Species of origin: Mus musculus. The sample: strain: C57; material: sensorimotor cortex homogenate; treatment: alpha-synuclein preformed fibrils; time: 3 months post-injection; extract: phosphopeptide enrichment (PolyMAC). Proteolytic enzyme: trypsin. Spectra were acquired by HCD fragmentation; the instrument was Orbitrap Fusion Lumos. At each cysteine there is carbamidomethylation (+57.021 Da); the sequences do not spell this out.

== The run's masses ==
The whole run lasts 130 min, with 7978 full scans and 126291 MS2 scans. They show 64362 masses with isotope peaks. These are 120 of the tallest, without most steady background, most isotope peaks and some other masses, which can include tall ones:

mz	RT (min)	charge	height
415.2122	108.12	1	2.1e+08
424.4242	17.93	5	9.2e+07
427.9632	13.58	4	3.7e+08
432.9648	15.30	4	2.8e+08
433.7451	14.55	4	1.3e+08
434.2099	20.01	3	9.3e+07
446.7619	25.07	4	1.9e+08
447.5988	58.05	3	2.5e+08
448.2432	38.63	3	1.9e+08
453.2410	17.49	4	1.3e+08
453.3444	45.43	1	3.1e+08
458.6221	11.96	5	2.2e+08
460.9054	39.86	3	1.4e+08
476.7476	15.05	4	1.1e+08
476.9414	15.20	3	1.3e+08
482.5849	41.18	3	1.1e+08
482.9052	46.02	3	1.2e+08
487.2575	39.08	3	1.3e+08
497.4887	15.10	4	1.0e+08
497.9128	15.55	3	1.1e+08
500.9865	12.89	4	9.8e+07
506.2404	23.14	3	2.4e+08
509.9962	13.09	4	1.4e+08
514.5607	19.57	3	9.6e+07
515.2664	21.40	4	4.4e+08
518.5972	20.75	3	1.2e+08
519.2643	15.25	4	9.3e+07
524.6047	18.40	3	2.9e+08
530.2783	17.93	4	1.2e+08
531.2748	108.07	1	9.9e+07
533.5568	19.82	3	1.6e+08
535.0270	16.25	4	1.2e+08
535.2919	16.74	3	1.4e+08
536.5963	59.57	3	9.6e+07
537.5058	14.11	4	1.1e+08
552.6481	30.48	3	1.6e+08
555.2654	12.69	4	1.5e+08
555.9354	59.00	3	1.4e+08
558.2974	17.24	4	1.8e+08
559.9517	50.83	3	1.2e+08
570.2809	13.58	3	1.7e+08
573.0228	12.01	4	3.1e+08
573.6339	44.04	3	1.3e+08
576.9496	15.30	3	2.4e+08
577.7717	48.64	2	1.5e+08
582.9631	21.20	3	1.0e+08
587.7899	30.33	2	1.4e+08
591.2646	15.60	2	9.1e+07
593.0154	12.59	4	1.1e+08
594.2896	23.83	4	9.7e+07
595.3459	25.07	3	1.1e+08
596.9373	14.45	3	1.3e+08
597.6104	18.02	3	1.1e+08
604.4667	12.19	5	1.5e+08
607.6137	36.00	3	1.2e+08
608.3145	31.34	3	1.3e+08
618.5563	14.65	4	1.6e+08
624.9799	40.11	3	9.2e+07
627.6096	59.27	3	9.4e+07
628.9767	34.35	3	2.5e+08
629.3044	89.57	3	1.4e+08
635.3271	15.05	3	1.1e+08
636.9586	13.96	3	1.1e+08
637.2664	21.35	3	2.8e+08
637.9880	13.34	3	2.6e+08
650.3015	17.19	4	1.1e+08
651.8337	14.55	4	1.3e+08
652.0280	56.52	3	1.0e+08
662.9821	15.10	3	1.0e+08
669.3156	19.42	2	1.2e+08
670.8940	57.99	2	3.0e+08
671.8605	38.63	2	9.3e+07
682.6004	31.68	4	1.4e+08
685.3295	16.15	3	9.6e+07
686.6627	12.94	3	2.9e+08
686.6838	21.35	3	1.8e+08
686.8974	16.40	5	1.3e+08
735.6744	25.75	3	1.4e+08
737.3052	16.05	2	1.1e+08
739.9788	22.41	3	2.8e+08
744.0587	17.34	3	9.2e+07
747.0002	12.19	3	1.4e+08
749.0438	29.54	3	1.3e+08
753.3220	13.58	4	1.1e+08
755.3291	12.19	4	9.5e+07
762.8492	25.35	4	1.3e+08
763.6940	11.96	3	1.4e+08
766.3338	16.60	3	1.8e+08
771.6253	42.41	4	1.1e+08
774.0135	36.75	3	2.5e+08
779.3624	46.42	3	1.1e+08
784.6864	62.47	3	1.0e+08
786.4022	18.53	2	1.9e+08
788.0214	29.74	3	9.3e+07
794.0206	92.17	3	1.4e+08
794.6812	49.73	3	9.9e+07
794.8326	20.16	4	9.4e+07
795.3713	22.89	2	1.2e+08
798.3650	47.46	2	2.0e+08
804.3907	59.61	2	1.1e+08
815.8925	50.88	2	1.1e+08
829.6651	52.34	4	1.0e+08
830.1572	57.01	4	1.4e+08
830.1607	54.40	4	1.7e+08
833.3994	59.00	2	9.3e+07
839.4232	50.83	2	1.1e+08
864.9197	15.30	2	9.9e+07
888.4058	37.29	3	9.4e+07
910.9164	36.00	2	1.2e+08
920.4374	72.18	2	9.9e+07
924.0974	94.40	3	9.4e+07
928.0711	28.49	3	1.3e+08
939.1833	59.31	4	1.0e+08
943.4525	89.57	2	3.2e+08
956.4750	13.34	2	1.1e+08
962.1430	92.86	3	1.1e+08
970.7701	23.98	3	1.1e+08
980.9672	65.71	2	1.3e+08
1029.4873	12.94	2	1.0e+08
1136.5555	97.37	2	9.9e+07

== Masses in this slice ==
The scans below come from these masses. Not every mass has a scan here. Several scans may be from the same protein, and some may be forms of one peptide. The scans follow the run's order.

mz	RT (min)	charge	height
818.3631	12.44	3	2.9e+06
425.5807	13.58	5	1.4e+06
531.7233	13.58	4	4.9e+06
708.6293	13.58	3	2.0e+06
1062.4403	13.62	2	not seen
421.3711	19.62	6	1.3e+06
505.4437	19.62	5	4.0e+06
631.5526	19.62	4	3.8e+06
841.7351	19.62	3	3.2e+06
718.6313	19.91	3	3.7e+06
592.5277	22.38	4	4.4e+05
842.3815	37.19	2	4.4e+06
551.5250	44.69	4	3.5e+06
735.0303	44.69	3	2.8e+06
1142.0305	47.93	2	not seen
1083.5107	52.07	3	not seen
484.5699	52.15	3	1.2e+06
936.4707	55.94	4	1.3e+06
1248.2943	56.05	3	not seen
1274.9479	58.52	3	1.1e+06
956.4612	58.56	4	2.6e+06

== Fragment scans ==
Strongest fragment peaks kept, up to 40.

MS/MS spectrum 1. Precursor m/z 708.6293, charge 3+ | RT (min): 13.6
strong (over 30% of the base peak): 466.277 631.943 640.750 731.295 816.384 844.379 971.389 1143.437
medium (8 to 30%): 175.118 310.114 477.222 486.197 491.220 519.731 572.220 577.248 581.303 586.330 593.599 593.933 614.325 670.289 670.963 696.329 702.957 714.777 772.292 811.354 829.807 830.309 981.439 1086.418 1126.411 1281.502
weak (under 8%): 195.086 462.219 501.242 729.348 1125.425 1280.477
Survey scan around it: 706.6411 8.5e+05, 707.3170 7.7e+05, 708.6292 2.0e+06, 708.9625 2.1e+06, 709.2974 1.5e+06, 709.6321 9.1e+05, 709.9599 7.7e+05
Fragment annotation: 175.118 y1, 466.277 y3, 581.303 y4, 696.329 y5, 811.354 y6, 971.389 y7, 486.197 y7 2+, 1086.418 y8, 1143.437 y9, 572.220 y9 2+, 1280.477 y10, 640.750 y10 2+, 593.599 y15 3+, 631.943 y16 3+, 670.289 y17 3+, 731.295 b7, 844.379 b8, 981.439 b9, 491.220 b9 2+, 519.731 b10 2+, 577.248 b11 2+, 714.777 b13 2+, 772.292 b14 2+, 829.807 b15 2+, 1125.425 y9-H2O, 1126.411 y9-NH3, 816.384 a8, 702.957 p-NH3 3+, 195.086 internal HG, 310.114 internal HGD, 593.933 y15 3+ 13C, 830.309 b15 2+ 13C
Top candidate: DDDRTAGIHGDCDDDKYR
Confidence: very high
Protein: Zinc finger protein-like 1 (Zfpl1, Q9DB43)

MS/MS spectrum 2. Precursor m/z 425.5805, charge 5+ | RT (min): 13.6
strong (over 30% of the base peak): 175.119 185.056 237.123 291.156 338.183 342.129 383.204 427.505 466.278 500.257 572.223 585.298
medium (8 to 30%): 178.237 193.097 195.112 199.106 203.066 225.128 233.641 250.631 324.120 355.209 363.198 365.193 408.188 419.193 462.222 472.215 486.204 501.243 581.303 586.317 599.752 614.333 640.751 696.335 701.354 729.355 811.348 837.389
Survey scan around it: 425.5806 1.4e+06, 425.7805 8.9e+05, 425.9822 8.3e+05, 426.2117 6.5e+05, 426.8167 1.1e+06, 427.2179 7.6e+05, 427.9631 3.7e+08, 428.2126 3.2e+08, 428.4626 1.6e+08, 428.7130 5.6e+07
Same neutral mass as scan 1, in a different charge state and at about the same time. The peaks in common include scan 1's y1, y3, y4, y5, y6, y7 2+, y9 2+ and y10 2+.
Fragment annotation: 175.119 y1, 338.183 y2, 466.278 y3, 233.641 y3 2+, 581.303 y4, 291.156 y4 2+, 696.335 y5, 811.348 y6, 486.204 y7 2+, 572.223 y9 2+, 640.751 y10 2+, 427.505 y10 3+, 225.128 y3-NH3 2+, 203.066 a2, 365.193 internal GIHG
Top candidate: DDDRTAGIHGDCDDDKYR
Confidence: very high
Protein: Zinc finger protein-like 1 (Zfpl1, Q9DB43)

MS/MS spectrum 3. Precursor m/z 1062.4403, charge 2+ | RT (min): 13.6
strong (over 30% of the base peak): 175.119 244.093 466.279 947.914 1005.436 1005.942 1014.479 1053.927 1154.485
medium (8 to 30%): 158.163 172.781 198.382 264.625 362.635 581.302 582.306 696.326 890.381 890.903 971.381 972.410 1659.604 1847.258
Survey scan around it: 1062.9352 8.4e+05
The same neutral mass as scan 1, at another charge and at about the same time. The peaks in common include that scan's y1, y3, y4, y5 and y7.
Fragment annotation: 175.119 y1, 466.279 y3, 581.302 y4, 696.326 y5, 971.381 y7, 1053.927 p-NH3 2+
Top candidate: DDDRTAGIHGDCDDDKYR
Confidence: high
Protein: Zinc finger protein-like 1 (Zfpl1, Q9DB43)

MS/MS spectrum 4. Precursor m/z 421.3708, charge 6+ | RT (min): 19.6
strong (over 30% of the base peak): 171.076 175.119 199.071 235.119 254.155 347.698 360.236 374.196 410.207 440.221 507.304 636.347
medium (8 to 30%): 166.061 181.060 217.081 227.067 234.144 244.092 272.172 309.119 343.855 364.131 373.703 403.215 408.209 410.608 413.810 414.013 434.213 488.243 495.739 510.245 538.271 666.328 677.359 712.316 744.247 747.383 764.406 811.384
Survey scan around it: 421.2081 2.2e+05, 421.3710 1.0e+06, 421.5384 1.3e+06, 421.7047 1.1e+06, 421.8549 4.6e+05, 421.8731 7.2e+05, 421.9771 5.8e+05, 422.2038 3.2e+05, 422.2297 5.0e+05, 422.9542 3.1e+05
Fragment annotation: 175.119 y1, 360.236 y3, 507.304 y4, 254.155 y4 2+, 636.347 y5, 764.406 y6, 440.221 y7 2+, 374.196 y9 3+, 217.081 b2, 747.383 y6-NH3, 373.703 y6-H2O 2+, 495.739 y8-NH3 2+, 199.071 b2-H2O, 235.119 internal PH, 244.092 internal QD
Top candidate: ESQDPHSIHDKELQDQEFGKR
Confidence: high
Protein: 182 kDa tankyrase-1-binding protein (Tnks1bp1, P58871)

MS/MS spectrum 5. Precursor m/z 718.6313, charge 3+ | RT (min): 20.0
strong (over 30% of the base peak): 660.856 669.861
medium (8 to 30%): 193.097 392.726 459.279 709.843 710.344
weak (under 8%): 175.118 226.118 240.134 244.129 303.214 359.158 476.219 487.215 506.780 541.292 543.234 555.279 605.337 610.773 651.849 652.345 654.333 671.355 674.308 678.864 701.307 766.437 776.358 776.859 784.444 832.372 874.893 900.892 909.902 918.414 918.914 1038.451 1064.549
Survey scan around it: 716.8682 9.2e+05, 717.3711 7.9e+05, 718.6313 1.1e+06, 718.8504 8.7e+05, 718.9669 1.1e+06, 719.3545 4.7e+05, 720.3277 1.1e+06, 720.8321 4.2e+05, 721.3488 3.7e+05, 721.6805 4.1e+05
Fragment annotation: 175.118 y1, 303.214 y2, 776.358 y12 2+, 674.308 y10-H2O 2+, 709.843 y11-H2O 2+, 874.893 y14-H3PO4 2+, 918.414 y15-H3PO4 2+, 193.097 a2, 710.344 y11-H2O 2+ 13C, 776.859 y12 2+ 13C, 918.914 y15-H3PO4 2+ 13C
Top candidate: GYSS(+79.97)QDAEEQDREFEKR
Confidence: moderate
Other candidates: GYS(+79.97)SQDAEEQDREFEKR (very low)
Protein: 182 kDa tankyrase-1-binding protein (Tnks1bp1, P58871)

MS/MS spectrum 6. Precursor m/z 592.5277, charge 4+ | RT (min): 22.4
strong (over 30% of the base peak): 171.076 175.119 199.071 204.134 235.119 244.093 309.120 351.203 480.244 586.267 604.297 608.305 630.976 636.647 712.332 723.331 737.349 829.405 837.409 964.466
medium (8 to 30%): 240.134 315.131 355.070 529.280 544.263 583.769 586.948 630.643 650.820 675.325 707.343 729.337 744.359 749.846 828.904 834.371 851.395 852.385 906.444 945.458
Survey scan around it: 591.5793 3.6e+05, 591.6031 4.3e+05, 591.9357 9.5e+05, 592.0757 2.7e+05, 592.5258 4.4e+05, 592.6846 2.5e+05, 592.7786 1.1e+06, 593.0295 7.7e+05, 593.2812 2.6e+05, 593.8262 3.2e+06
Against scan 4, the neutral mass is about 156.10 Da lighter. Shifted by that mass: scan 4's y3 to 204.134 (y2 here), y4 to 351.203 (y3 here), y5 to 480.244 (y4 here), y6 to 608.305 (y5 here).
Fragment annotation: 204.134 y2, 351.203 y3, 480.244 y4, 608.305 y5, 723.331 y6, 851.395 y7, 964.466 y8, 737.349 y12 2+, 837.409 y14 2+, 604.297 y15 3+, 636.647 y16 3+, 834.371 y7-NH3, 828.904 y14-NH3 2+, 945.458 y16-H2O 2+, 199.071 b2-H2O, 749.846 b13-H2O 2+, 235.119 internal PH, 244.093 internal QD, 829.405 y14-NH3 2+ 13C
Top candidate: ESQDPHSIHDKELQDQEFGK
Confidence: very high
Protein: 182 kDa tankyrase-1-binding protein (Tnks1bp1, P58871)

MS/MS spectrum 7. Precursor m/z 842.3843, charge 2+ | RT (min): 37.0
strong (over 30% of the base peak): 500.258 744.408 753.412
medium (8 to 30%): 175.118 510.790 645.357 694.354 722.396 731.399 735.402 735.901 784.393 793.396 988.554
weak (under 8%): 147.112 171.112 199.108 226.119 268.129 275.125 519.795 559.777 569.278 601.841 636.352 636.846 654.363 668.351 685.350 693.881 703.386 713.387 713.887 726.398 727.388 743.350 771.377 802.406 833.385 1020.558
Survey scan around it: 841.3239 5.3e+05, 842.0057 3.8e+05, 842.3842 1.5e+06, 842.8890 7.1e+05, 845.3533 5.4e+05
Fragment annotation: 175.118 y1, 500.258 y4, 559.777 y9 2+, 199.108 b2, 569.278 y5-H3PO4, 668.351 y6-H3PO4, 1020.558 y9-H3PO4, 510.790 y9-H3PO4 2+, 694.354 y12-H3PO4 2+, 268.129 b3-H2O, 171.112 a2, 793.396 p-H3PO4 2+, 833.385 p-H2O 2+
Top candidate: TPSIS(+79.97)PVRVS(+79.97)PNNR
Confidence: low
Other candidates: TPS(+79.97)ISPVRVS(+79.97)PNNR (very low); T(+79.97)PSISPVRVS(+79.97)PNNR (very low)
Protein: Catenin delta-2 (Ctnnd2, O35927)

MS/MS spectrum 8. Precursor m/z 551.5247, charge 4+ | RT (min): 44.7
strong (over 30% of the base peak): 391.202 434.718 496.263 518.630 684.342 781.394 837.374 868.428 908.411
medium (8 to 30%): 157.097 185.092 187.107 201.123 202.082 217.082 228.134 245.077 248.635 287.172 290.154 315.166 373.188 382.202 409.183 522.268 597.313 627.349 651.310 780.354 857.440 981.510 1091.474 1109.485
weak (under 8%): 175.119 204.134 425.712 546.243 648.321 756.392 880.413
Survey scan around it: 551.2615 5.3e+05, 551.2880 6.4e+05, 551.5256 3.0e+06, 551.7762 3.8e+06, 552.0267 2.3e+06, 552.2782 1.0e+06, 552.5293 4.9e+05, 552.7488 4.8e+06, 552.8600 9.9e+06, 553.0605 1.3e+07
Fragment annotation: 175.119 y1, 496.263 y4, 248.635 y4 2+, 597.313 y5, 684.342 y6, 781.394 y7, 391.202 y7 2+, 868.428 y8, 434.718 y8 2+, 981.510 y9, 409.183 b4, 522.268 b5, 651.310 b6, 780.354 b7, 837.374 b8, 908.411 b9, 1109.485 b12, 290.154 y5-H2O 2+, 425.712 y8-H2O 2+, 1091.474 b12-H2O, 546.243 b12-H2O 2+, 187.107 a2, 880.413 a9, 157.097 internal VG, 185.092 internal SP, 201.123 internal LS, 202.082 internal SGG, 228.134 internal GGL, 315.166 internal SGGL
Top candidate: DVGHLEEGASGGLLSPSTPHSR
Confidence: very high
Protein: 182 kDa tankyrase-1-binding protein (Tnks1bp1, P58871)

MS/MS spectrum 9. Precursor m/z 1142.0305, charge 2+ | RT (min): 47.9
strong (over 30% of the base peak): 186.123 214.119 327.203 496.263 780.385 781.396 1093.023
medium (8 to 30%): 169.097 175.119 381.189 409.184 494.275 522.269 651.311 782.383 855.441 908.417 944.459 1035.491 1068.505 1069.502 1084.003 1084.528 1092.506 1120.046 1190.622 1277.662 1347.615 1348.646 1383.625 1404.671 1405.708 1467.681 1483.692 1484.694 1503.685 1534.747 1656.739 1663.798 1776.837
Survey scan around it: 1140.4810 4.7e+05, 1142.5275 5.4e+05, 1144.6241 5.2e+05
Compared with scan 8, this peptide measures about 79.98 Da heavier. Shared peaks include that scan's b4, b5, b6, b9, y1, y4 and y7.
Fragment annotation: 175.119 y1, 496.263 y4, 781.396 y7, 1503.685 y15, 409.184 b4, 522.269 b5, 651.311 b6, 908.417 b9, 1190.622 y12-H3PO4, 1277.662 y13-H3PO4, 1663.798 y17-H3PO4, 1404.671 b15-H3PO4, 381.189 a4, 494.275 a5
Top candidate: DVGHLEEGASGGLLS(+79.97)PSTPHSR
Confidence: high
Protein: 182 kDa tankyrase-1-binding protein (Tnks1bp1, P58871)

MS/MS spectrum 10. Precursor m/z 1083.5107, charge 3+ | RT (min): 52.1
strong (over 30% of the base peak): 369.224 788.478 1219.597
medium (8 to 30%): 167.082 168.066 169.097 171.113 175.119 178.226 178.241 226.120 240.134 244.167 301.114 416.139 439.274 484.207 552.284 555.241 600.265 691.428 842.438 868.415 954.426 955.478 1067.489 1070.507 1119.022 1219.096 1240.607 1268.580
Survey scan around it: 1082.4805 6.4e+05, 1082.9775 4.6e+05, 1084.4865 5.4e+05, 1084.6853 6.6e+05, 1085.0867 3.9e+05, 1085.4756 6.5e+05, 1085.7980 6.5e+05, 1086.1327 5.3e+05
Fragment annotation: 175.119 y1, 369.224 y3, 691.428 y6, 788.478 y7, 955.478 y8, 1070.507 y9, 1268.580 y23 2+, 600.265 b6, 1219.597 y23-H3PO4 2+, 301.114 internal GNE, 416.139 internal DGNE
Top candidate: IADGNEITTGTMVSSIDSEKQ(+0.98)DS(+79.97)PPPKPPR
Confidence: low
Other candidates: IADGNEITTGTMVSSIDSEKQDS(+79.97)PPPKPPR as its M+1 isotope (low)
Protein: Tyrosine-protein phosphatase non-receptor type 12 (Ptpn12, P35831)

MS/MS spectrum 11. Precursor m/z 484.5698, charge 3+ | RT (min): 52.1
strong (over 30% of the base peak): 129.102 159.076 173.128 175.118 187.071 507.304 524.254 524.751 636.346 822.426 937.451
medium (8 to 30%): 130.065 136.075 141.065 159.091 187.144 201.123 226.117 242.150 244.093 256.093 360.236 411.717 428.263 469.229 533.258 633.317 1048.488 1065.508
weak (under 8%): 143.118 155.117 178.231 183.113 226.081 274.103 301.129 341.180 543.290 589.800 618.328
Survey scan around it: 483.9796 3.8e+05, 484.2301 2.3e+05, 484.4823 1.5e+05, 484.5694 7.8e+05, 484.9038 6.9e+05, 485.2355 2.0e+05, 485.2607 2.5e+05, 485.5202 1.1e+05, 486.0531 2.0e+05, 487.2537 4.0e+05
Fragment annotation: 175.118 y1, 360.236 y3, 507.304 y4, 636.346 y5, 822.426 y6, 411.717 y6 2+, 937.451 y7, 469.229 y7 2+, 1065.508 y8, 533.258 y8 2+, 589.800 y9 2+, 633.317 y10 2+, 187.071 b2, 274.103 b3, 1048.488 y8-NH3, 524.254 y8-H2O 2+, 524.751 y8-NH3 2+, 256.093 b3-H2O, 159.076 a2, 173.128 internal SL-CO, 183.113 internal SL-H2O, 201.123 internal SL, 242.150 internal LQ, 244.093 internal QD, 159.091 Imm-W
Top candidate: DASLQDWEFGKR
Confidence: very high
Protein: 182 kDa tankyrase-1-binding protein (Tnks1bp1, P58871)

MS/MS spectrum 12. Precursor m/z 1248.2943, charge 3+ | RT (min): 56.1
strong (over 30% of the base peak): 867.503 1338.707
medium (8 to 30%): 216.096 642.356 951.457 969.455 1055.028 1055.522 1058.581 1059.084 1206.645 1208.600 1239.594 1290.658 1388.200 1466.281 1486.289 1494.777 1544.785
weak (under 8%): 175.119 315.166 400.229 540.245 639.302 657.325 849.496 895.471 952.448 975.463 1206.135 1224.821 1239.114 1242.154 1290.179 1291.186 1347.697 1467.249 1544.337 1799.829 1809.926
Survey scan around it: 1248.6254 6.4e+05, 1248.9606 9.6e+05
Fragment annotation: 175.119 y1, 400.229 y3, 867.503 y8, 1058.581 y20 2+, 1290.658 y24 2+, 657.325 b7, 969.455 b11, 849.496 y8-H2O, 1206.135 y23-H3PO4 2+, 1290.179 y25-H3PO4 2+, 1338.707 y26-H3PO4 2+, 1466.281 y29-H3PO4 2+, 1494.777 y30-H3PO4 2+, 1544.337 y31-H3PO4 2+, 540.245 b6-H2O, 639.302 b7-H2O, 951.457 b11-H2O, 952.448 b11-NH3, 216.096 a3, 315.166 internal VSQ, 1059.084 y20 2+ 13C, 1206.645 y23-H3PO4 2+ 13C
Top candidate: GEGVSQVGPGTPPAPES(+79.97)PRKPISGVQGNDPGISLPQR
Confidence: high
Protein: 182 kDa tankyrase-1-binding protein (Tnks1bp1, P58871)

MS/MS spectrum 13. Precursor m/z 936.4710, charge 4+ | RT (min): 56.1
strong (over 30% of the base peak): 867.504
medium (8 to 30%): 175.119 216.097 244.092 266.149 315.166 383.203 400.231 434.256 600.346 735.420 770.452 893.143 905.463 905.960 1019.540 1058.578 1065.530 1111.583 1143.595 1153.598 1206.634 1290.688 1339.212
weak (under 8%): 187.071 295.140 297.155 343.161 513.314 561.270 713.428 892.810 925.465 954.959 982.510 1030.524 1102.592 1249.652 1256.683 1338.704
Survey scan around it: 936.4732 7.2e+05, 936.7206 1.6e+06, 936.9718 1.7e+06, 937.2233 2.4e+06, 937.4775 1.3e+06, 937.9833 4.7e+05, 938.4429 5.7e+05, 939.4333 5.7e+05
The same neutral mass as scan 12, in a different charge state and at about the same time. Shared peaks include scan 12's y1, y3, y8 and y20 2+.
Fragment annotation: 175.119 y1, 400.231 y3, 513.314 y4, 600.346 y5, 713.428 y6, 770.452 y7, 867.504 y8, 434.256 y8 2+, 1153.598 y11, 1058.578 y20 2+, 925.465 y26 3+, 187.071 b2, 244.092 b3, 343.161 b4, 383.203 y3-NH3, 1338.704 y26-H3PO4 2+, 216.097 a3, 315.166 a4, 266.149 internal PPA, 1339.212 y26-H3PO4 2+ 13C
Top candidate: GEGVSQVGPGTPPAPES(+79.97)PRKPISGVQGNDPGISLPQR
Confidence: moderate
Other candidates: GEGVSQVGPGT(+79.97)PPAPESPRKPISGVQGNDPGISLPQR (very low); GEGVS(+79.97)QVGPGTPPAPESPRKPISGVQGNDPGISLPQR (very low)
Protein: 182 kDa tankyrase-1-binding protein (Tnks1bp1, P58871)

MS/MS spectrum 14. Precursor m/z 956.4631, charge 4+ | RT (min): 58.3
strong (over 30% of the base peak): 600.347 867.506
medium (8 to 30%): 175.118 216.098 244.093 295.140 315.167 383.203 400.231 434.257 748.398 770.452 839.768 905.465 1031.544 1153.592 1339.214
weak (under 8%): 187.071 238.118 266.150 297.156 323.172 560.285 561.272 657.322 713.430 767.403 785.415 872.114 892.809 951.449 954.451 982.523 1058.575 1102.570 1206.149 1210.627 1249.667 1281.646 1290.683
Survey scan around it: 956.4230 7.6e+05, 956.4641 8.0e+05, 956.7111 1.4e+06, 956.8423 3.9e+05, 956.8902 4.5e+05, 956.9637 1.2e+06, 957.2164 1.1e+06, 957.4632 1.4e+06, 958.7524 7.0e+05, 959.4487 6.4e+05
Relative to scan 12, the neutral mass is about 79.96 Da heavier. Recurring here: scan 12's b7, y1, y3, y8 and y20 2+.
Fragment annotation: 175.118 y1, 400.231 y3, 600.347 y5, 713.430 y6, 770.452 y7, 867.506 y8, 434.257 y8 2+, 982.523 y9, 1153.592 y11, 1281.646 y12, 1058.575 y20 2+, 187.071 b2, 244.093 b3, 657.322 b7, 383.203 y3-NH3, 1206.149 y23-H3PO4 2+, 951.449 b11-H3PO4, 216.098 a3, 266.150 internal PPA, 297.156 internal VSQ-H2O, 315.167 internal VSQ
Top candidate: GEGVSQVGPGT(+79.97)PPAPES(+79.97)PRKPISGVQGNDPGISLPQR
Confidence: moderate
Other candidates: GEGVSQVGPGT(+79.97)PPAPESPRKPIS(+79.97)GVQGNDPGISLPQR (very low); GEGVS(+79.97)QVGPGTPPAPES(+79.97)PRKPISGVQGNDPGISLPQR (very low)
Protein: 182 kDa tankyrase-1-binding protein (Tnks1bp1, P58871)

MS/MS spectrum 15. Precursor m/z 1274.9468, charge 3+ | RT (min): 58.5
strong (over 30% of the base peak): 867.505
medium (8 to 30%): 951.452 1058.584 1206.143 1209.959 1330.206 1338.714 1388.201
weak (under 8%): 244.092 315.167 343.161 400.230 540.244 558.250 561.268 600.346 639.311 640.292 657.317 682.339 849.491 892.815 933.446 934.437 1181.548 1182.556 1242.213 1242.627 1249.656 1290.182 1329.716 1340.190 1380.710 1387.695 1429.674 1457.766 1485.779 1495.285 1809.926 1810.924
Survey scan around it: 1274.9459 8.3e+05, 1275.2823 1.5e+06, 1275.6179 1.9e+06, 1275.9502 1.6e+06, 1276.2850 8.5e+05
Relative to scan 12, the neutral mass is about 79.96 Da heavier. The peaks in common include scan 12's b7, y3, y8 and y20 2+.
Fragment annotation: 400.230 y3, 600.346 y5, 867.505 y8, 1380.710 y13, 1058.584 y20 2+, 1387.695 y26 2+, 244.092 b3, 343.161 b4, 558.250 b6, 657.317 b7, 849.491 y8-H2O, 1206.143 y23-H3PO4 2+, 1290.182 y25-H3PO4 2+, 1338.714 y26-H3PO4 2+, 540.244 b6-H2O, 639.311 b7-H2O, 640.292 b7-NH3, 951.452 b11-H3PO4, 1429.674 b29-H3PO4 2+, 315.167 a4, 1388.201 y26 2+ 13C
Top candidate: GEGVSQVGPGT(+79.97)PPAPES(+79.97)PRKPISGVQGNDPGISLPQR
Confidence: high
Protein: 182 kDa tankyrase-1-binding protein (Tnks1bp1, P58871)

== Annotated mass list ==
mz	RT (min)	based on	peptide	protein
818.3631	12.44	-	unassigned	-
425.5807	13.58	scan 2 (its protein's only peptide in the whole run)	DDDRTAGIHGDCDDDKYR	Zfpl1 (rests on one peptide)
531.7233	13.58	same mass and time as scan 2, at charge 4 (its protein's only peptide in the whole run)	DDDRTAGIHGDCDDDKYR	Zfpl1 (rests on one peptide)
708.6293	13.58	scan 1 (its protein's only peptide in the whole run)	DDDRTAGIHGDCDDDKYR	Zfpl1 (rests on one peptide)
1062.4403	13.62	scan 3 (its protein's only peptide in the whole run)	DDDRTAGIHGDCDDDKYR	Zfpl1 (rests on one peptide)
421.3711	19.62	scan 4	ESQDPHSIHDKELQDQEFGKR	Tnks1bp1
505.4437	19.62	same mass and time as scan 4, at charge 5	ESQDPHSIHDKELQDQEFGKR	Tnks1bp1
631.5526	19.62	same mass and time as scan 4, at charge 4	ESQDPHSIHDKELQDQEFGKR	Tnks1bp1
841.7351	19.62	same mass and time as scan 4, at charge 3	ESQDPHSIHDKELQDQEFGKR	Tnks1bp1
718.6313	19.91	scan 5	GYSS(+79.97)QDAEEQDREFEKR (site uncertain)	Tnks1bp1
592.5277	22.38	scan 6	ESQDPHSIHDKELQDQEFGK	Tnks1bp1
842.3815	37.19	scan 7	TPSIS(+79.97)PVRVS(+79.97)PNNR (site uncertain)	Ctnnd2
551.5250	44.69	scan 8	DVGHLEEGASGGLLSPSTPHSR	Tnks1bp1
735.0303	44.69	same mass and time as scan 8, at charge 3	DVGHLEEGASGGLLSPSTPHSR	Tnks1bp1
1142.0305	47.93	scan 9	DVGHLEEGASGGLLS(+79.97)PSTPHSR	Tnks1bp1
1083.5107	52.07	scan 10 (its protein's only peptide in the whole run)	IADGNEITTGTMVSSIDSEKQ(+0.98)DS(+79.97)PPPKPPR (uncertain)	Ptpn12 (rests on one peptide)
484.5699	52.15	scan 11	DASLQDWEFGKR	Tnks1bp1
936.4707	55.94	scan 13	GEGVSQVGPGTPPAPES(+79.97)PRKPISGVQGNDPGISLPQR (site uncertain)	Tnks1bp1
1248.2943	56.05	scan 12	GEGVSQVGPGTPPAPES(+79.97)PRKPISGVQGNDPGISLPQR	Tnks1bp1
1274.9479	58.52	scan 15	GEGVSQVGPGT(+79.97)PPAPES(+79.97)PRKPISGVQGNDPGISLPQR	Tnks1bp1
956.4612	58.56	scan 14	GEGVSQVGPGT(+79.97)PPAPES(+79.97)PRKPISGVQGNDPGISLPQR (site uncertain)	Tnks1bp1

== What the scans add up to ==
- Scans 4, 5, 6, 8, 9, 11, 12, 13, 14 and 15: 6 peptides of 182 kDa tankyrase-1-binding protein (Tnks1bp1, P58871). These scans cover residues 523-559, 844-864, 874-885, 909-925 and 1008-1029 of its 1720 residues.